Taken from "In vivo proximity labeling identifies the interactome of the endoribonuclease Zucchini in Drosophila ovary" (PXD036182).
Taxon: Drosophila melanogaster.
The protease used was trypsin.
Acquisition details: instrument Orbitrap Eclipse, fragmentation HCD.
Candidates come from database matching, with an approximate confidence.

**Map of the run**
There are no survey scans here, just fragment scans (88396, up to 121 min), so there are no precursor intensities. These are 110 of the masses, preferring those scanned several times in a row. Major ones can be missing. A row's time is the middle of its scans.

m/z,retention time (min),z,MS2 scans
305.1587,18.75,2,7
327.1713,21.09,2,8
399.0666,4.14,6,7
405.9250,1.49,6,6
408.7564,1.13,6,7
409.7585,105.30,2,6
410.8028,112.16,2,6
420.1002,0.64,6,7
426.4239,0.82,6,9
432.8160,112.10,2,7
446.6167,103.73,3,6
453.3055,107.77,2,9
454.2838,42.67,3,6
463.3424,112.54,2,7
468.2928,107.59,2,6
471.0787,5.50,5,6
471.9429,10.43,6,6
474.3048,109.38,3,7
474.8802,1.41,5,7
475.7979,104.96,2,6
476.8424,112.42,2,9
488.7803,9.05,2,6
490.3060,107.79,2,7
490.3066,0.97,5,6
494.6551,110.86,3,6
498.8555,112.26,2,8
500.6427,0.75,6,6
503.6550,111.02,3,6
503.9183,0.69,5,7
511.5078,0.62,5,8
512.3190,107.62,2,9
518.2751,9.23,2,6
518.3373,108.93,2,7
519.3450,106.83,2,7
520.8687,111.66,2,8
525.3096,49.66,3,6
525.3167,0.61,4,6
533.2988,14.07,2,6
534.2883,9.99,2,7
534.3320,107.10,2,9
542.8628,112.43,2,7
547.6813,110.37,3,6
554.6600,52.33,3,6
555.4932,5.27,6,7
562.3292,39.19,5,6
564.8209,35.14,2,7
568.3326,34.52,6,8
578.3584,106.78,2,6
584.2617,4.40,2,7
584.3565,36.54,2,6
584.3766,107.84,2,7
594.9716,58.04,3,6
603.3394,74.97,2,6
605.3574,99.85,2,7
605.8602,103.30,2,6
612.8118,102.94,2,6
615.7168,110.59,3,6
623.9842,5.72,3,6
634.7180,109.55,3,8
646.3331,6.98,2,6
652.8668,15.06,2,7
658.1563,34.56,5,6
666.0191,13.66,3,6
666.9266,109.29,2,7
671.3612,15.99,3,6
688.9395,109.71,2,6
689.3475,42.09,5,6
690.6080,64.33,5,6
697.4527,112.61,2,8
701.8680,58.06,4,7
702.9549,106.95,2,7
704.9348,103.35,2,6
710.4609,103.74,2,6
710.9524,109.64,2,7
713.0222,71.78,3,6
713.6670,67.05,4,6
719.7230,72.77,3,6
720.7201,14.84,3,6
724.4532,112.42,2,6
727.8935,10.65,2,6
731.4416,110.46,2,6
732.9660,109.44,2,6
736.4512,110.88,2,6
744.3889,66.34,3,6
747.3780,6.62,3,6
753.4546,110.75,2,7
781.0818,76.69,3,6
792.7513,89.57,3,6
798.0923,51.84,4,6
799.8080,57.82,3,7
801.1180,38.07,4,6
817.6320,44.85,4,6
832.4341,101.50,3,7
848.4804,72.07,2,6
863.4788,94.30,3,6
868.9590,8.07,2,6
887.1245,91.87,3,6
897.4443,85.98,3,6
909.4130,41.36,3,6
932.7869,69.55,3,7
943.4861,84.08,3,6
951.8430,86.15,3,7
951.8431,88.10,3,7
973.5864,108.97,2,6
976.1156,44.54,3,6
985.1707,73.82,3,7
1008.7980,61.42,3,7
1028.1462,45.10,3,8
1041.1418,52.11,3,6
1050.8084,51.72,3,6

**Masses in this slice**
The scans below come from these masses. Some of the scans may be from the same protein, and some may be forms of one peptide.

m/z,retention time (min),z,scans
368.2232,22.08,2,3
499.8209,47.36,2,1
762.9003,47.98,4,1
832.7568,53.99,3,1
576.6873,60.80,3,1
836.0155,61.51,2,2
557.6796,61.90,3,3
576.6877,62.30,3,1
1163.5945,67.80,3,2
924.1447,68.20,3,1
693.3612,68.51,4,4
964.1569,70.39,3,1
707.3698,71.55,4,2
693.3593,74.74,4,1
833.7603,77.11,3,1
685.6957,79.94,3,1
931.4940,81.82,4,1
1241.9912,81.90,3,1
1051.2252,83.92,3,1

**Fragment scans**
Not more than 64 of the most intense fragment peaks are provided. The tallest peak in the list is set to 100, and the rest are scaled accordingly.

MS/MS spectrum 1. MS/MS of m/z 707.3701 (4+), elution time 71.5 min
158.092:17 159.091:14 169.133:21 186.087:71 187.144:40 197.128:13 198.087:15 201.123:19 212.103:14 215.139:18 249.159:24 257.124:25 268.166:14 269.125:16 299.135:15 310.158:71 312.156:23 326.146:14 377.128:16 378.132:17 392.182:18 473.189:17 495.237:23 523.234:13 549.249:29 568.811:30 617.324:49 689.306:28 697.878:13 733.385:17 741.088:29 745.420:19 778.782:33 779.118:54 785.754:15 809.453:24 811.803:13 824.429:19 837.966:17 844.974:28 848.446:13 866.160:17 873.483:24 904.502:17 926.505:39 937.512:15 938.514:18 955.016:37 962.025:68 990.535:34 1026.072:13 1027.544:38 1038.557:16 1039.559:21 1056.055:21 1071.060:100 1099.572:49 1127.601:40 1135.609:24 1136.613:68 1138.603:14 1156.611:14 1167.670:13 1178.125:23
Explained peaks: none made
Proposed peptides: unassigned

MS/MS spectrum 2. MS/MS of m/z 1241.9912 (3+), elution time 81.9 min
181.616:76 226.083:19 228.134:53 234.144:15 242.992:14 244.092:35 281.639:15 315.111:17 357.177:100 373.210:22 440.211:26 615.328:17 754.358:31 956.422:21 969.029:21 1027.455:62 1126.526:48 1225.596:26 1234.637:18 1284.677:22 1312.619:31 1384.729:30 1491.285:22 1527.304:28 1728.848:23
Explained peaks: 357.177 b3, 1027.455 y9, 228.134 b2, 1126.526 y10, 244.092 int(NE), 754.358 y6, 1312.619 y12, 1225.596 y11, 956.422 y8, 226.083 int(NE-H2O), 1234.637 y22++, 234.144 y2
Proposed peptides:
- INELTTANVSLVSIKSKLEQELSVVASDYEEVSK as its M+1 isotope 80%
- INELTTAN(deam)VSLVSIKSKLEQELSVVASDYEEVSK 5%
The extra dalton could be deamidation or an isotope peak.
From: Paramyosin, long form (Prm, P35415)

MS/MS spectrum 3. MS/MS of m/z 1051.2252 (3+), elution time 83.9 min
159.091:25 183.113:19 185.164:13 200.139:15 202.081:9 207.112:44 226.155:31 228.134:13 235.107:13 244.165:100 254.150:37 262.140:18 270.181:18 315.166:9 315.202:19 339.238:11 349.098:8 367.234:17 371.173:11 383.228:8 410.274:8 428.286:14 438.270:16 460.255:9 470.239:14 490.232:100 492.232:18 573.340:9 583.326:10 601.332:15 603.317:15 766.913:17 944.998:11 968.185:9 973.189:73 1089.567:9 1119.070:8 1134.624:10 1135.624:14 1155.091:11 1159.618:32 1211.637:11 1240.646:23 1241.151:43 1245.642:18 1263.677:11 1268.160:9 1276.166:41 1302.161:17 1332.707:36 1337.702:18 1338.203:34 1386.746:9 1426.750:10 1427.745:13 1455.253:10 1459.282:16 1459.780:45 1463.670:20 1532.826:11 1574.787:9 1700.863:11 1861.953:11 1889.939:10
Explained peaks: 490.232 int(VDQF), 244.165 y2, 973.189 y27+++, 1459.780 y27++ isotope, 207.112 a2, 1241.151 y22++ isotope, 1276.166 y23++, 254.150 int(PGV), 1332.707 y24++, 226.155 y2-H2O, 1240.646 y22++, 315.202 y3, 270.181 int(GVL), 766.913 y13++, 367.234 int(PGVL), 1459.282 y27++, 438.270 int(PGVLA), 601.332 b6, 470.239 b5-H2O, 428.286 y4, 235.107 b2, 1263.677 b12, 371.173 b4-H2O, 1532.826 y13, 944.998 y17++, 583.326 b6-H2O, 1386.746 y12-H2O, 573.340 a6, 410.274 y4-H2O
Proposed peptides:
- SFPGVLAYNVSKAAVDQFTRC(cam)VALELAPK 90%
From: RE01652p (Dmel\CG12171, Q9VNF3)

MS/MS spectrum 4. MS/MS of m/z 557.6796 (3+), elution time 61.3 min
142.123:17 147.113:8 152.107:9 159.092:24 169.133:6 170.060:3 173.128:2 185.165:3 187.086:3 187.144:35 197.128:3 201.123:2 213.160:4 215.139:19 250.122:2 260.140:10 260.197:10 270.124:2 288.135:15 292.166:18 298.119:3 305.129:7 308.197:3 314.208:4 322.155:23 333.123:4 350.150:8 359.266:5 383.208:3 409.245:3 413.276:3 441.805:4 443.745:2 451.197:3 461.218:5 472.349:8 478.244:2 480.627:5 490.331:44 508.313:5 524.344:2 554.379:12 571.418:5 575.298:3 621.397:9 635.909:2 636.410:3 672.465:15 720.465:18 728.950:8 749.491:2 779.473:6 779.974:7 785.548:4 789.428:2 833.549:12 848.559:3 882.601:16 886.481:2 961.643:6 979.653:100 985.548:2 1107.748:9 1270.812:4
Explained peaks: 979.653 y9, 490.331 y9++, 187.144 a2, 159.092 imm. W, 322.155 int(WY-CO), 215.139 b2, 292.166 int(YK), 882.601 y8, 672.465 y6, 288.135 int(TW), 554.379 y10++, 260.197 y2, 260.140 int(TW-CO), 1107.748 y10, 621.397 int(PPLTVL), 728.950 y12++, 472.349 y4, 147.113 y1, 350.150 int(WY), 779.974 y13++ isotope, 961.643 y9-H2O, 779.473 y13++, 571.418 y5, 508.313 int(PPLTV), 359.266 y3, 441.805 y8++, 1270.812 y11, 314.208 int(LTV), 785.548 y7, 213.160 int(VL), 383.208 b3-H2O, 451.197 int(TWY), 413.276 int(TVLV), 308.197 int(PPL), 636.410 y11++ isotope, 197.128 b2-H2O, 575.298 int(WYKP), 185.165 int(VL-CO), 409.245 int(PPLT), 635.909 y11++, 201.123 int(TV), 173.128 int(TV-CO), 886.481 b7, 270.124 int(TW-H2O), 443.745 b7++, 478.244 int(WYK), 789.428 b6, 524.344 int(PLTVL)
Proposed peptides:
- LTWYKPPLTVLVIK 99%
From: NAD(+) kinase (Nadk1a, Q6IDH2)

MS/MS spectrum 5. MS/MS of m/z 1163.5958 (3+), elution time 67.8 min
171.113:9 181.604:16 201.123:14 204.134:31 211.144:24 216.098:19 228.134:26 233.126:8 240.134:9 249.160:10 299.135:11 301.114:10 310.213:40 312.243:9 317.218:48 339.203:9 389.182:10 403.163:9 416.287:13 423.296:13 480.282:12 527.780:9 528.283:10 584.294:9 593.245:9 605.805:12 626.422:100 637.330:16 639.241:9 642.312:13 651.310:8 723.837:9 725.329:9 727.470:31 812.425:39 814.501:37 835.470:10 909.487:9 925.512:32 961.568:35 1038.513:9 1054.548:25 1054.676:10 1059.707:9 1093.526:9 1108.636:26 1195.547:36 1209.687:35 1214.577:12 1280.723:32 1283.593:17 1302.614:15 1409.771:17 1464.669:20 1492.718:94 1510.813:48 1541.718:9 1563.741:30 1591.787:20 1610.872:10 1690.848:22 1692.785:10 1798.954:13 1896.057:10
Explained peaks: 626.422 y6, 1510.813 y14, 317.218 y3, 310.213 int(PLV), 812.425 b8, 814.501 y8, 961.568 y9, 1209.687 y11, 1280.723 y12, 925.512 b9, 204.134 y2, 727.470 y7, 1563.741 b14, 228.134 int(LN), 1108.636 y10, 1054.548 b10, 211.144 int(PL), 1464.669 b13, 216.098 int(QS), 1409.771 y13, 1283.593 b12-H2O, 201.123 int(TV), 416.287 y4, 423.296 int(PLVL), 1214.577 b11, 301.114 int(NGE), 528.283 b10++ isotope, 527.780 b10++, 723.837 b13-H2O++, 403.163 int(IEC(cam)), 171.113 b2, 651.310 b12++
Proposed peptides:
- GLNGEKNVIEC(cam)SYVQSTVTEATFFSTPLVLGK 99%
From: Malate dehydrogenase, mitochondrial (Mdh2, Q9VEB1)

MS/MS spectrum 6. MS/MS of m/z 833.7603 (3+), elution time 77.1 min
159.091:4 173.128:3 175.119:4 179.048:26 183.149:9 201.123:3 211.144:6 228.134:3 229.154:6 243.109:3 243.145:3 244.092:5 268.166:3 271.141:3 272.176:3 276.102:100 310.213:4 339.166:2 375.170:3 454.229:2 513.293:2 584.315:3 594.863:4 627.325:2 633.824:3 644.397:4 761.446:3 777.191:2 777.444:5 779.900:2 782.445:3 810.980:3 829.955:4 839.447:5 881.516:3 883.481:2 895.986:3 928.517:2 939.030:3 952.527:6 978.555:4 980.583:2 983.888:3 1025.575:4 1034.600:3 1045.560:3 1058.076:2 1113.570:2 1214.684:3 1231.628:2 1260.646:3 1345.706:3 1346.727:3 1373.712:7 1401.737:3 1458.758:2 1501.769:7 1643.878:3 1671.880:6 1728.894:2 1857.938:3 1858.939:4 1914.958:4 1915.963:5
Explained peaks: 276.102 y2, 179.048 y1, 183.149 int(PI-CO), 1501.769 b14, 1373.712 b13, 211.144 int(PI), 1671.880 b16, 1915.963 b19 isotope, 244.092 int(GEG), 159.091 imm. W, 1858.939 b18 isotope, 1914.958 b19, 310.213 int(PIV), 268.166 int(GPI), 1260.646 b12, 1857.938 b18, 243.145 a4, 1643.878 a16, 228.134 int(GLG), 375.170 y3, 271.141 b4, 1113.570 b11, 1728.894 b17, 627.325 b7, 779.900 b15++
Proposed peptides:
- GGGVWGLC(cam)AVRFIQGLGEGPIVPC(cam) 99%
From: Putative inorganic phosphate cotransporter (Picot, Q9V7S5)

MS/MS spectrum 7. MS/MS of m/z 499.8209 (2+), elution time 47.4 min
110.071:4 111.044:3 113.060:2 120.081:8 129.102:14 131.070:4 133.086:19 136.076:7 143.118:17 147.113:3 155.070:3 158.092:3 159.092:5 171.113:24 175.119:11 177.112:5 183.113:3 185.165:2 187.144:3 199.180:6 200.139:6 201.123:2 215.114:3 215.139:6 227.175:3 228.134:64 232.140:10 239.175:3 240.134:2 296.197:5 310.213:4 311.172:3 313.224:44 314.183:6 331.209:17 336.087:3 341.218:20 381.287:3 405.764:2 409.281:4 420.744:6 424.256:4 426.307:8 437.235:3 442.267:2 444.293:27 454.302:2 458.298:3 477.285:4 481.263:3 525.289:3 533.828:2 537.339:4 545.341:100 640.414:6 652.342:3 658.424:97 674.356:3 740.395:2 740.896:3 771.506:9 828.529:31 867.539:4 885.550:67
Explained peaks: 545.341 y5, 658.424 y6, 885.550 y9, 228.134 b3, 313.224 a4, 828.529 y8, 444.293 y4, 171.113 b2, 341.218 b4, 143.118 a2, 331.209 y3, 175.119 y1, 232.140 y2, 771.506 y7, 426.307 a5, 640.414 y6-H2O, 215.139 int(LT), 200.139 a3, 314.183 y3-NH3, 199.180 int(LL-CO), 537.339 b6-H2O, 867.539 y9-H2O, 215.114 y2-NH3, 227.175 int(LL), 187.144 int(LT-CO), 158.092 y1-NH3, 405.764 y8-H2O++, 454.302 b5
Proposed peptides:
- LGGLLTIVGR 99%
From: RE01652p (Dmel\CG12171, Q9VNF3)

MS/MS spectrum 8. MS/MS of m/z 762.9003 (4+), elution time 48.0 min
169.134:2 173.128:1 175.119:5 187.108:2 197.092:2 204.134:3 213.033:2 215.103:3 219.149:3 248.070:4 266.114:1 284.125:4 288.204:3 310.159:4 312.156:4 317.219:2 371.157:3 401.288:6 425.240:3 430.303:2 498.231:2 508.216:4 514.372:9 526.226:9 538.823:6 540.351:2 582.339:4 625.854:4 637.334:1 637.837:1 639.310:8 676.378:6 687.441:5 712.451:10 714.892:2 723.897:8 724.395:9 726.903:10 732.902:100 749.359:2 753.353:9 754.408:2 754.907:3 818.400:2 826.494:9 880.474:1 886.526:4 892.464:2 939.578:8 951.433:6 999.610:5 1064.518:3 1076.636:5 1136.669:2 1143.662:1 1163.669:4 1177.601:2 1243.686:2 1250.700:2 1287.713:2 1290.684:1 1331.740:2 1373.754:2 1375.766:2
Explained peaks: 175.119 y1, 215.103 b2, 1287.713 y23-NH3++, 1373.754 y12, 187.108 a2, 818.400 y7, 197.092 b2-H2O
Proposed peptides:
- DVQDLKVQLDTVSFSKSQVISQLEDAR 60%
From: Paramyosin, long form (Prm, P35415), if the peptide is right

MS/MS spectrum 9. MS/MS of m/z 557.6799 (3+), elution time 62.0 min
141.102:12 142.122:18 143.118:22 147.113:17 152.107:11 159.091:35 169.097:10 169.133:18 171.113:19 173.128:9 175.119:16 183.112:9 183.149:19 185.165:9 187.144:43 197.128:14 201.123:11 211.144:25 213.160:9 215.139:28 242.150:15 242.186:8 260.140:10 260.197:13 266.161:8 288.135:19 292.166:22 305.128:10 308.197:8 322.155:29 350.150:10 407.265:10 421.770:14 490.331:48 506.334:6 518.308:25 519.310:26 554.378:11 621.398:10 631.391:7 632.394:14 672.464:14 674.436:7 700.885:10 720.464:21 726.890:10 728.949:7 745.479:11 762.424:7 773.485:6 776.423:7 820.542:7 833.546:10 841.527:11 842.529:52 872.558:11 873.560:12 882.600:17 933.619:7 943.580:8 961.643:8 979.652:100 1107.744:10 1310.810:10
The same precursor as scan 4. Recurring here: scan 4's y2, y6, y8, y9, y9++, y10, y10++ and y12++.
Explained peaks: 979.652 y9, 490.331 y9++, 187.144 a2, 159.091 imm. W, 215.139 b2, 147.113 y1, 882.600 y8, 672.464 y6, 197.128 b2-H2O, 260.197 y2, 554.378 y10++, 621.398 int(PPLTVL), 1107.744 y10, 961.643 y9-H2O, 242.186 y2-H2O, 308.197 int(PPL), 728.949 y12++
Proposed peptides:
- LTWYKPPLTVLVIK 99%
From: NAD(+) kinase (Nadk1a, Q6IDH2)

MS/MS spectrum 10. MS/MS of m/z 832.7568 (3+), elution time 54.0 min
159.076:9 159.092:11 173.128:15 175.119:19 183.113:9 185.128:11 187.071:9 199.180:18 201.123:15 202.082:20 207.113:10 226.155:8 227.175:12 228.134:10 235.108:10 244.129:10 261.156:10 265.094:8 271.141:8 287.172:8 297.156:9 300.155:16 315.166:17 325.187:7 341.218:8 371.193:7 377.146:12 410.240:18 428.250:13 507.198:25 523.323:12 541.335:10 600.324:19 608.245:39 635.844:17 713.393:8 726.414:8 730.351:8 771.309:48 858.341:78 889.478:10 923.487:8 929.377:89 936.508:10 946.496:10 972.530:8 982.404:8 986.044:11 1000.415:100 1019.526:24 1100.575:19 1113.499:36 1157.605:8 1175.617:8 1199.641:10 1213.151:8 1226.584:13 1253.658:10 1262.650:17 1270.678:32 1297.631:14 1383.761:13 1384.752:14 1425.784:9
Explained peaks: 1000.415 y9, 929.377 y8, 858.341 y7, 771.309 y6, 608.245 y5, 1113.499 y10, 1270.678 b13, 507.198 y4, 202.082 int(NS), 175.119 y1, 1100.575 b11, 410.240 b4-H2O, 199.180 a2, 315.166 int(INS), 201.123 int(SI), 173.128 int(SI-CO), 1297.631 y12, 428.250 b4, 1226.584 y11, 1383.761 b14, 227.175 b2, 523.323 b5-H2O, 185.128 int(AL), 946.496 b9, 889.478 b8, 541.335 b5, 1253.658 b13-NH3, 1199.641 b12, 228.134 int(IN), 159.076 int(AS), 183.113 int(SI-H2O), 297.156 int(INS-H2O), 341.218 b3, 726.414 b7, 982.404 y9-H2O, 325.187 int(PGVA)
Proposed peptides:
- LINSIGQYGPGVALIAASYTGC(cam)DR 99%
From: Putative inorganic phosphate cotransporter (Picot, Q9V7S5)

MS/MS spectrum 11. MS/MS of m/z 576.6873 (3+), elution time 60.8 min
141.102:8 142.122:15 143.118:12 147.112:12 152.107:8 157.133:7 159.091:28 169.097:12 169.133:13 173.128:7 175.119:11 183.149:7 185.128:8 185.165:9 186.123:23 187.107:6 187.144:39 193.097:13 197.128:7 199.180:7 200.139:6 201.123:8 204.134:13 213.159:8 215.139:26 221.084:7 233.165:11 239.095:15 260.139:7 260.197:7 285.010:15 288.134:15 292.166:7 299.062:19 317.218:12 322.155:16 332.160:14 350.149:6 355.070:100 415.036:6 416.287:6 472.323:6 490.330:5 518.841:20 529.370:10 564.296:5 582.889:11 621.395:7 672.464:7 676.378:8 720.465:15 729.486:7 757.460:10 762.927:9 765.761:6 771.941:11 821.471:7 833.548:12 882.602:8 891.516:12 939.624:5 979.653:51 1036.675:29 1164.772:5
Explained peaks: none made
Proposed peptides: no reliable match

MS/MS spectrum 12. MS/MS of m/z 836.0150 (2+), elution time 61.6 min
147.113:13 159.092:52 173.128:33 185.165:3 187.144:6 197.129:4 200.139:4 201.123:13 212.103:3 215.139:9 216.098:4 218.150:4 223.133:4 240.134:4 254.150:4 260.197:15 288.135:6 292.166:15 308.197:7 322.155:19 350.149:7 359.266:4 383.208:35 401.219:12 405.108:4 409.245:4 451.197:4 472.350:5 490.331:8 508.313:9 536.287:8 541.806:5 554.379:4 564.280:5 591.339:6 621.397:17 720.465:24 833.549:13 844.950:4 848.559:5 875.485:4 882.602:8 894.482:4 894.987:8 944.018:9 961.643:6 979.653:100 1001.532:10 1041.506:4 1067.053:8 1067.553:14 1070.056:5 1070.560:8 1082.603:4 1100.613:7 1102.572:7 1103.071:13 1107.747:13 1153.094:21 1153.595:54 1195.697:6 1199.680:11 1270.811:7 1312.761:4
The same neutral mass as scan 4, at another charge and at about the same time. The peaks in common include that scan's y3, y4, y8, y9, y9++, y10, y10++ and y11.
Explained peaks: 979.653 y9, 159.092 imm. W, 383.208 b3-H2O, 173.128 int(TV-CO), 322.155 int(WY-CO), 621.397 int(PPLTVL), 260.197 y2, 292.166 int(YK), 201.123 int(TV), 1107.747 y10, 147.113 y1, 401.219 b3, 1199.680 b10, 508.313 int(PPLTV), 215.139 b2, 490.331 y9++, 882.602 y8, 536.287 a4, 1270.811 y11, 350.149 int(WY), 1100.613 b9, 308.197 int(PPL), 288.135 int(TW), 187.144 a2, 961.643 y9-H2O, 591.339 b10-H2O++, 541.806 b9-H2O++, 472.350 y4, 564.280 b4, 359.266 y3, 409.245 int(PPLT), 1312.761 b11, 451.197 int(TWY), 197.129 b2-H2O, 1082.603 b9-H2O, 554.379 y10++
Proposed peptides:
- LTWYKPPLTVLVIK 99%
From: NAD(+) kinase (Nadk1a, Q6IDH2)

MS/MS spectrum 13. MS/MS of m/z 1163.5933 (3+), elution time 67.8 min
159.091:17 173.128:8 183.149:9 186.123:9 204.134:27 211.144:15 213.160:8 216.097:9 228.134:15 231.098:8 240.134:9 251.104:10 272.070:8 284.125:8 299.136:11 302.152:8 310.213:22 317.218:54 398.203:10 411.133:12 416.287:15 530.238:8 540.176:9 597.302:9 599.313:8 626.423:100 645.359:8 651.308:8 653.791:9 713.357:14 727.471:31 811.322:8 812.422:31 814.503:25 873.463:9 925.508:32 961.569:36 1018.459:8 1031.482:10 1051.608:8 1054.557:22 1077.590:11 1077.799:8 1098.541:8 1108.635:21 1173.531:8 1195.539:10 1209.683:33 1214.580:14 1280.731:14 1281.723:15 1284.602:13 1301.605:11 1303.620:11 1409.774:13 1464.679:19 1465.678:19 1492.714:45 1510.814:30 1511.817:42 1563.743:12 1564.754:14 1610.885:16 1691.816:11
The same precursor as scan 5 and at about the same time. Recurring here: that scan's y7, y8, y9, y10, y11, y12, y13 and y14.
Explained peaks: 626.423 y6, 317.218 y3, 1511.817 y14 isotope, 961.569 y9, 1209.683 y11, 925.508 b9, 727.471 y7, 812.422 b8, 1510.814 y14, 204.134 y2, 814.503 y8, 1054.557 b10, 310.213 int(PLV), 1108.635 y10, 1465.678 b13 isotope, 1464.679 b13, 211.144 int(PL), 228.134 int(LN), 416.287 y4, 1214.580 b11, 1280.731 y12, 713.357 b7, 1564.754 b14 isotope, 1409.774 y13, 1284.602 b12-NH3, 411.133 int(C(cam)SY), 1563.743 b14, 1691.816 b15, 1301.605 b12, 398.203 b8-NH3++, 251.104 int(SY), 183.149 int(PL-CO), 216.097 int(QS), 186.123 y2-H2O, 540.176 int(EC(cam)SY), 599.313 b6, 651.308 b12++, 213.160 int(VI), 231.098 int(TE)
Proposed peptides:
- GLNGEKNVIEC(cam)SYVQSTVTEATFFSTPLVLGK 99%
From: Malate dehydrogenase, mitochondrial (Mdh2, Q9VEB1)

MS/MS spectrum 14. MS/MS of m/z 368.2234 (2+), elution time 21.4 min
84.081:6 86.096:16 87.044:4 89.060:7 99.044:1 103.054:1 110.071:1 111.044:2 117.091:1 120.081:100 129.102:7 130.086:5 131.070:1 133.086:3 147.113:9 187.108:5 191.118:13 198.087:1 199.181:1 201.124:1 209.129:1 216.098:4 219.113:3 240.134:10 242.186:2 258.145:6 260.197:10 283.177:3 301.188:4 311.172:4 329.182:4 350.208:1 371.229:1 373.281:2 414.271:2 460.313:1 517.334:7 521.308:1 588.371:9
Explained peaks: 120.081 imm. F, 86.096 imm. L/I, 191.118 a2, 240.134 int(GSL-H2O), 260.197 y2, 147.113 y1, 588.371 y6, 129.102 y1-H2O, 517.334 y5, 84.081 imm. K-NH3, 258.145 int(GSL), 130.086 y1-NH3, 329.182 int(AGSL), 216.098 int(AGS), 219.113 b2, 242.186 y2-H2O, 373.281 y3, 198.087 int(AGS-H2O), 460.313 y4, 371.229 int(GSLL), 201.124 int(SL)
Proposed peptides:
- FAGSLLK 99%
From: Malate dehydrogenase, mitochondrial (Mdh2, Q9VEB1)

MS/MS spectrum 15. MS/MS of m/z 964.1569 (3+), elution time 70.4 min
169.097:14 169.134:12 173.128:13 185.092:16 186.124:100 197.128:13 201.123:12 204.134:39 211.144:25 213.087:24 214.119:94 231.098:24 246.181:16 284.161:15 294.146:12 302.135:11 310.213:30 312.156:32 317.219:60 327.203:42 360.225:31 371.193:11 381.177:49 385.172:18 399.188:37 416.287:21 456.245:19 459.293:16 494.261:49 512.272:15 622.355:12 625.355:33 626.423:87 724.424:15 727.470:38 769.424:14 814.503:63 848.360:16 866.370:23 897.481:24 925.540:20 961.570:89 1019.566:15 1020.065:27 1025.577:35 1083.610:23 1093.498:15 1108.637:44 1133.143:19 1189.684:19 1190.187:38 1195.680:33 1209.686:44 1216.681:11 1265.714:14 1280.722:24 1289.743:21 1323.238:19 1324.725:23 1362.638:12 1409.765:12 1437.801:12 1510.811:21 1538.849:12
Compared with scan 13, the neutral mass is about 598.31 Da lighter. Recurring here: scan 13's y7, y8, y9, y10, y11, y12, y13 and y14. Moved by the same mass: scan 13's b8 to 214.119 (b2 here), b9 to 327.203 (b3 here), b10 to 456.245 (b4 here), b13 to 866.370 (b7 here), b15 to 1093.498 (b9 here).
Explained peaks: 186.124 a2, 214.119 b2, 961.570 y9, 626.423 y6, 814.503 y8, 317.219 y3, 1108.637 y10, 1209.686 y11, 327.203 b3, 204.134 y2, 727.470 y7, 310.213 int(PLV), 211.144 int(PL), 1280.722 y12, 231.098 int(TE), 866.370 b7, 416.287 y4, 1510.811 y14, 456.245 b4, 848.360 b7-H2O, 1093.498 b9, 173.128 int(TV-CO), 201.123 int(TV), 1362.638 b12-H2O, 1409.765 y13, 302.135 int(TEA)
Proposed peptides:
- NVIEC(cam)SYVQSTVTEATFFSTPLVLGK 99%
From: Malate dehydrogenase, mitochondrial (Mdh2, Q9VEB1)
Another precursor seems to contribute: DPVSILVKKEELTLEGIKQFYVNVK, 3+, precursor 963.88. Ions: 213.087 b2, 246.181 y2, 312.156 b3, 360.225 y3, 399.188 b4, 459.293 y4, 512.272 b5, 622.355 y5, 625.355 b6, 724.424 b7, 769.424 y6, 897.481 y7, 1025.577 y8, 1195.680 y10, 1324.725 y11, 1437.801 y12, 1538.849 y13

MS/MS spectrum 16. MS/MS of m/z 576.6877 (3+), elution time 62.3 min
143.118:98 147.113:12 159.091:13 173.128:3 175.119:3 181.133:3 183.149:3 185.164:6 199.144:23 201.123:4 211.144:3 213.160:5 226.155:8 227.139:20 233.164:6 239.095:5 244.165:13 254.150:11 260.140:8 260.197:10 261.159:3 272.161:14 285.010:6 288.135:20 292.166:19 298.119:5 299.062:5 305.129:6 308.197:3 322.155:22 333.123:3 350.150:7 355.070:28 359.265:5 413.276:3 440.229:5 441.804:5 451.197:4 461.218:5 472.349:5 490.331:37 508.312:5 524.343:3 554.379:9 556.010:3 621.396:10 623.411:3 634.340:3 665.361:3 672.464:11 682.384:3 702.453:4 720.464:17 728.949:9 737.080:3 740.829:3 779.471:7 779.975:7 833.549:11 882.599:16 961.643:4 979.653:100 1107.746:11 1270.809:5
Against scan 9, the neutral mass is about 57.02 Da heavier. The peaks in common include that scan's y2, y6, y8, y9, y9++, y10, y10++ and y12++. Moved by the same mass: that scan's b2 to 272.161.
Explained peaks: 979.653 y9, 143.118 a1, 490.331 y9++, 322.155 int(WY-CO), 288.135 int(TW), 292.166 int(YK), 882.599 y8, 272.161 b2, 159.091 imm. W, 244.165 a2, 147.113 y1, 672.464 y6, 254.150 b2-H2O, 1107.746 y10, 621.396 int(PPLTVL), 260.197 y2, 554.379 y10++, 728.949 y12++, 226.155 int(KP), 260.140 int(TW-CO), 779.975 y13++ isotope, 350.150 int(WY), 779.471 y13++, 185.164 int(VL-CO), 213.160 int(VL), 472.349 y4, 1270.809 y11, 441.804 y8++, 508.312 int(PPLTV), 440.229 b3-H2O, 359.265 y3, 201.123 int(TV), 961.643 y9-H2O, 451.197 int(TWY), 173.128 int(TV-CO), 524.343 int(PLTVL), 183.149 int(PL-CO), 623.411 int(PLTVLV), 308.197 int(PPL), 211.144 int(PL), 413.276 int(TVLV)
Proposed peptides:
- (cam)-LTWYKPPLTVLVIK 85%
From: NAD(+) kinase (Nadk1a, Q6IDH2)

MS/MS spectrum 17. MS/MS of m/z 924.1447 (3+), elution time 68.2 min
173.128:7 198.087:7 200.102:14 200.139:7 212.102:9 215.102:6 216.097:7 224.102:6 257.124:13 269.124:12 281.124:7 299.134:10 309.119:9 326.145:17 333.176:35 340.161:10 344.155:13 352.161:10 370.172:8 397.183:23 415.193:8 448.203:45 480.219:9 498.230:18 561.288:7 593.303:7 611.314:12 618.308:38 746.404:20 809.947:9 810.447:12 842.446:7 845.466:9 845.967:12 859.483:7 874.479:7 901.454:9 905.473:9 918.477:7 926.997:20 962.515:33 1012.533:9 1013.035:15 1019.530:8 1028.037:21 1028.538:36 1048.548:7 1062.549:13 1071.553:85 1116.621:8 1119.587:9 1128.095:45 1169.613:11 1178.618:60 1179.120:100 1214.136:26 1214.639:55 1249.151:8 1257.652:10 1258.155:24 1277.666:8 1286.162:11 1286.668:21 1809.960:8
Explained peaks: 1179.120 y23++ isotope, 1071.553 y21++, 1178.618 y23++, 1214.639 y24++ isotope, 448.203 y4, 1128.095 y22++, 618.308 y6, 1028.538 y20++ isotope, 333.176 y3, 962.515 y19++, 1214.136 y24++, 1258.155 y25++ isotope, 397.183 b6-H2O, 1028.037 y20++, 1286.668 y26++ isotope, 746.404 y7, 926.997 y18++, 498.230 b7-H2O, 326.145 b5-H2O, 200.102 b3, 1062.549 y21-H2O++, 257.124 b4, 344.155 b5, 611.314 b8-H2O, 845.967 y17++ isotope, 810.447 y16++ isotope, 1169.613 y23-H2O++, 1286.162 y26++, 1257.652 y25++, 809.947 y16++, 845.466 y17++, 1119.587 y22-NH3++, 415.193 b6, 1116.621 y11, 1019.530 y20-NH3++, 198.087 int(AGS-H2O), 561.288 y5, 859.483 y8, 216.097 int(AGS)
Proposed peptides:
- AGAGSATLSMAYAGARFAGSLLKGLN(deam)GEK 99%
From: Malate dehydrogenase, mitochondrial (Mdh2, Q9VEB1)

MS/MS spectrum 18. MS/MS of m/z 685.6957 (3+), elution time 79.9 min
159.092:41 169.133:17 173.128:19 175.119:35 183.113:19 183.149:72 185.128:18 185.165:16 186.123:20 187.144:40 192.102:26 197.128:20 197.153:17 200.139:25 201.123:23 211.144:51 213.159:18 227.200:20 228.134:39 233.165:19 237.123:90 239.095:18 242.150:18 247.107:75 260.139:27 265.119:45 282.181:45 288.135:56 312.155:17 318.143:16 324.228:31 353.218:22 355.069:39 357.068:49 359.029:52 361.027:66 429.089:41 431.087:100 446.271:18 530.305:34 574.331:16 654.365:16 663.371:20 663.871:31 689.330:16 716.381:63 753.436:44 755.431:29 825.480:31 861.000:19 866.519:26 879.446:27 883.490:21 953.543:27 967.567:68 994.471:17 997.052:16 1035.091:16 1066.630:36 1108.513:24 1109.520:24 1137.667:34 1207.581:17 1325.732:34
Explained peaks: 237.123 a2, 247.107 b2-H2O, 716.381 y5, 265.119 b2, 159.092 imm. W, 175.119 y1, 530.305 y4, 324.228 int(LPI), 879.446 y6, 1109.520 y8 isotope, 1108.513 y8, 994.471 y7, 1207.581 y9
Proposed peptides:
- TYLPILFVNDYWNLQR 99%
From: LP05054p (Dmel\CG3702, Q9VQX6)
Another precursor seems to contribute: YTAPLAIGMAVTLGHLGTIR, 3+, precursor 685.72. Ions: 446.271 y4, 753.436 y7, 866.519 y8, 967.567 y9, 1066.630 y10, 1137.667 y11, 1325.732 y13

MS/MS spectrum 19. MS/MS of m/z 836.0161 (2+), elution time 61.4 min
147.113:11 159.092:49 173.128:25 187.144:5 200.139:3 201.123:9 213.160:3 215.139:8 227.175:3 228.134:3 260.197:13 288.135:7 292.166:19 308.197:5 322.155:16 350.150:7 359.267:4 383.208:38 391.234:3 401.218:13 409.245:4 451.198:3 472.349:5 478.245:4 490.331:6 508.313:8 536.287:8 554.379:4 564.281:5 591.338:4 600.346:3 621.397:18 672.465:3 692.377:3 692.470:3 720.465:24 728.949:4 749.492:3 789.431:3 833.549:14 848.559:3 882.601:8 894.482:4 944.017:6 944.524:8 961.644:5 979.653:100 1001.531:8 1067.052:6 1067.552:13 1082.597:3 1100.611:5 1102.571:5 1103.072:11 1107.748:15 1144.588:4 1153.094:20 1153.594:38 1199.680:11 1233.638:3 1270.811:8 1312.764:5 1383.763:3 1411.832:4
The same neutral mass as scan 9, in a different charge state. Recurring here: that scan's y2, y6, y8, y9, y9++, y10, y10++ and y12++.
Explained peaks: 979.653 y9, 159.092 imm. W, 383.208 b3-H2O, 173.128 int(TV-CO), 292.166 int(YK), 621.397 int(PPLTVL), 322.155 int(WY-CO), 1107.748 y10, 401.218 b3, 260.197 y2, 1199.680 b10, 147.113 y1, 201.123 int(TV), 536.287 a4, 1270.811 y11, 508.313 int(PPLTV), 882.601 y8, 215.139 b2, 288.135 int(TW), 350.150 int(WY), 490.331 y9++, 187.144 a2, 564.281 b4, 961.644 y9-H2O, 1312.764 b11, 472.349 y4, 1100.611 b9, 308.197 int(PPL), 1411.832 b12, 409.245 int(PPLT), 591.338 b10-H2O++, 359.267 y3, 554.379 y10++, 728.949 y12++, 478.245 int(WYK), 600.346 b10++, 1082.597 b9-H2O, 672.465 y6, 692.377 b5, 789.431 b6, 213.160 int(VL), 451.198 int(TWY)
Proposed peptides:
- LTWYKPPLTVLVIK 99%
From: NAD(+) kinase (Nadk1a, Q6IDH2)

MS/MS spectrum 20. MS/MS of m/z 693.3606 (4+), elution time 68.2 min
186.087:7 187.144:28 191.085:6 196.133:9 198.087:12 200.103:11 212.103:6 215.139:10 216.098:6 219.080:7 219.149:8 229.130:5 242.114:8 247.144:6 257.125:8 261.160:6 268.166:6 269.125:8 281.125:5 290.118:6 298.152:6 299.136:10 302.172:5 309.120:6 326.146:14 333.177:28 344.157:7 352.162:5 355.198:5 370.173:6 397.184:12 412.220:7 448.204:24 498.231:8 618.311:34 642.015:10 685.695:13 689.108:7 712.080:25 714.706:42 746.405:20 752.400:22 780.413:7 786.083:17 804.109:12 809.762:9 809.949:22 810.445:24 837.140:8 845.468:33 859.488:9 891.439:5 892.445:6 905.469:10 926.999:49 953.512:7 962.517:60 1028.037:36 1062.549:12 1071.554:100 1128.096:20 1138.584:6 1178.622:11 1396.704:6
The same neutral mass as scan 17, at another charge and at about the same time. The peaks in common include that scan's y16++, y17++, y18++, y19++, y20++, y21++, y22++ and y23++.
Explained peaks: 1071.554 y21++, 962.517 y19++, 926.999 y18++, 714.706 y21+++, 1028.037 y20++, 618.311 y6, 845.468 y17++, 333.177 y3, 187.144 int(TL-CO), 810.445 y16++ isotope, 448.204 y4, 752.400 y22+++, 809.949 y16++, 746.405 y7, 1128.096 y22++, 786.083 y23+++, 326.146 b5-H2O, 685.695 y20+++, 198.087 int(AGS-H2O), 397.184 b6-H2O, 1062.549 y21-H2O++, 200.103 b3, 1178.622 y23++, 215.139 int(TL), 642.015 y19+++, 859.488 y8, 809.762 y24+++, 257.125 b4, 498.231 b7-H2O, 186.087 int(GAG), 689.108 p-NH3++++, 344.157 b5, 953.512 y19-H2O++, 219.080 int(SM), 216.098 int(AGS), 290.118 int(SMA), 191.085 int(SM-CO), 229.130 a4, 302.172 int(TLS)
Proposed peptides:
- AGAGSATLSMAYAGARFAGSLLKGLN(deam)GEK 99%
From: Malate dehydrogenase, mitochondrial (Mdh2, Q9VEB1)

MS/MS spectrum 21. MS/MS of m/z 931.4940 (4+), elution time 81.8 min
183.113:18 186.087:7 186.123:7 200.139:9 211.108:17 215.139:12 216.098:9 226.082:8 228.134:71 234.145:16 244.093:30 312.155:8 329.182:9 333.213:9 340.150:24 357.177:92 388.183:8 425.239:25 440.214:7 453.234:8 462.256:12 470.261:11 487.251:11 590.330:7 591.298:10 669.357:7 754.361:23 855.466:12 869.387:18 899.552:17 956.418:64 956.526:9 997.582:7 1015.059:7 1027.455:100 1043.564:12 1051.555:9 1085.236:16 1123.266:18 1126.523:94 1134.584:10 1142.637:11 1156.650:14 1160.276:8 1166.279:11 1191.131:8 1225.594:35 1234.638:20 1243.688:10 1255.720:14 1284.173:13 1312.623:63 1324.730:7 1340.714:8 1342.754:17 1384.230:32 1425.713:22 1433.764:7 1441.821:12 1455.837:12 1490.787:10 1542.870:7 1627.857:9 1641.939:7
Explained peaks: 1027.455 y9, 1126.523 y10, 357.177 b3, 228.134 b2, 956.418 y8, 1312.623 y12, 1225.594 y11, 1384.230 y25++, 244.093 int(NE), 340.150 b3-NH3, 754.361 y6, 1425.713 y13, 1234.638 y22++, 869.387 y7, 211.108 b2-NH3, 1085.236 y30+++, 234.145 y2, 1284.173 y23++, 215.139 int(LT), 462.256 y4, 470.261 b4, 591.298 y5, 1490.787 y27++, 1134.584 y20++, 1051.555 y29+++, 216.098 int(NE-CO), 200.139 a2, 333.213 y3, 329.182 a3, 226.082 int(NE-H2O), 453.234 b4-NH3, 1191.131 y21++, 1340.714 y24++, 388.183 int(TTAN), 1433.764 y26++, 186.087 int(AN)
Proposed peptides:
- INELTTANVSLVSIKSKLEQELSVVASDYEEVSK 99%
From: Paramyosin, long form (Prm, P35415)

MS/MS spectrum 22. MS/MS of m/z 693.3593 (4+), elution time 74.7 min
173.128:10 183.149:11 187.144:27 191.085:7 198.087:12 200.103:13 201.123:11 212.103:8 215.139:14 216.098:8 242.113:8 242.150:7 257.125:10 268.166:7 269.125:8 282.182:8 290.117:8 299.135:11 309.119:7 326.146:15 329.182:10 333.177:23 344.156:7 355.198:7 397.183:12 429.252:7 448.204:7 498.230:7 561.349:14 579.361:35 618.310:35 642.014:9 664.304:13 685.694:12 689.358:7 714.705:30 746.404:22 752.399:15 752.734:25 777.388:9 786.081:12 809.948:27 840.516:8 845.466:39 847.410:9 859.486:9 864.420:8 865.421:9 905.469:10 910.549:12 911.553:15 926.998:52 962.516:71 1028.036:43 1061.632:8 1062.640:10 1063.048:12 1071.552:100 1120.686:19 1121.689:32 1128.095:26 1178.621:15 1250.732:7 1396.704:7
The same neutral mass as scan 17, at another charge, but 7 min later. The peaks in common include that scan's y16++, y17++, y18++, y19++, y20++, y21++, y22++ and y23++.
Explained peaks: 1071.552 y21++, 962.516 y19++, 926.998 y18++, 1028.036 y20++, 845.466 y17++, 618.310 y6, 714.705 y21+++, 187.144 int(TL-CO), 809.948 y16++, 1128.095 y22++, 752.734 y22+++ isotope, 333.177 y3, 746.404 y7, 1178.621 y23++, 326.146 b5-H2O, 752.399 y22+++, 215.139 int(TL), 200.103 b3, 685.694 y20+++, 786.081 y23+++, 198.087 int(AGS-H2O), 1063.048 y21-NH3++, 397.183 b6-H2O, 201.123 int(LS), 173.128 int(LS-CO), 257.125 b4, 329.182 int(AGSL), 859.486 y8, 642.014 y19+++, 216.098 int(AGS), 290.117 int(SMA), 344.156 b5, 498.230 b7-H2O, 448.204 y4
Proposed peptides:
- AGAGSATLSMAYAGARFAGSLLKGLN(deam)GEK 98%
From: Malate dehydrogenase, mitochondrial (Mdh2, Q9VEB1)

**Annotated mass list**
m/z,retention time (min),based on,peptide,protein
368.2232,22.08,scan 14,FAGSLLK,Mdh2
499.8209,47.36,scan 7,LGGLLTIVGR,RE01652p (Q9VNF3)
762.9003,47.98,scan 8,DVQDLKVQLDTVSFSKSQVISQLEDAR (uncertain),"Prm, if the peptide is right"
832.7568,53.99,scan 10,LINSIGQYGPGVALIAASYTGC(cam)DR,Picot
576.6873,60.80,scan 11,no label,-
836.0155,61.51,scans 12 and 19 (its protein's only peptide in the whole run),LTWYKPPLTVLVIK,Nadk1a (rests on one peptide)
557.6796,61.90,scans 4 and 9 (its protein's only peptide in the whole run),LTWYKPPLTVLVIK,Nadk1a (rests on one peptide)
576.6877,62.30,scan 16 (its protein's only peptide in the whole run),(cam)-LTWYKPPLTVLVIK,Nadk1a (rests on one peptide)
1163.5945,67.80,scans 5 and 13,GLNGEKNVIEC(cam)SYVQSTVTEATFFSTPLVLGK,Mdh2
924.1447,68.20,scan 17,AGAGSATLSMAYAGARFAGSLLKGLN(deam)GEK,Mdh2
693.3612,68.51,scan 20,AGAGSATLSMAYAGARFAGSLLKGLN(deam)GEK,Mdh2
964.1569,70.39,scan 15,NVIEC(cam)SYVQSTVTEATFFSTPLVLGK,Mdh2
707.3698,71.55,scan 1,no label,-
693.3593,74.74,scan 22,AGAGSATLSMAYAGARFAGSLLKGLN(deam)GEK,Mdh2
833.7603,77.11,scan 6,GGGVWGLC(cam)AVRFIQGLGEGPIVPC(cam),Picot
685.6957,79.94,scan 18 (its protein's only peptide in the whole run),TYLPILFVNDYWNLQR,LP05054p (Q9VQX6) (rests on one peptide)
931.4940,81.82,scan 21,INELTTANVSLVSIKSKLEQELSVVASDYEEVSK,Prm
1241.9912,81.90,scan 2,INELTTANVSLVSIKSKLEQELSVVASDYEEVSK as its M+1 isotope (uncertain),Prm
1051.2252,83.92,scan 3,SFPGVLAYNVSKAAVDQFTRC(cam)VALELAPK,RE01652p (Q9VNF3)

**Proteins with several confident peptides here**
- Scans 3 and 7: 2 peptides of RE01652p (Dmel\CG12171, Q9VNF3). These scans cover residues 29-38 and 148-176 of its 257 residues.
- Scans 5, 13, 14, 15, 17, 20 and 22: 4 peptides of Malate dehydrogenase, mitochondrial (Mdh2, Q9VEB1). These scans cover residues 242-296 of its 336 residues.
- Scans 6 and 10: 2 peptides of Putative inorganic phosphate cotransporter (Picot, Q9V7S5). These scans cover residues 159-182 and 371-394 of its 529 residues.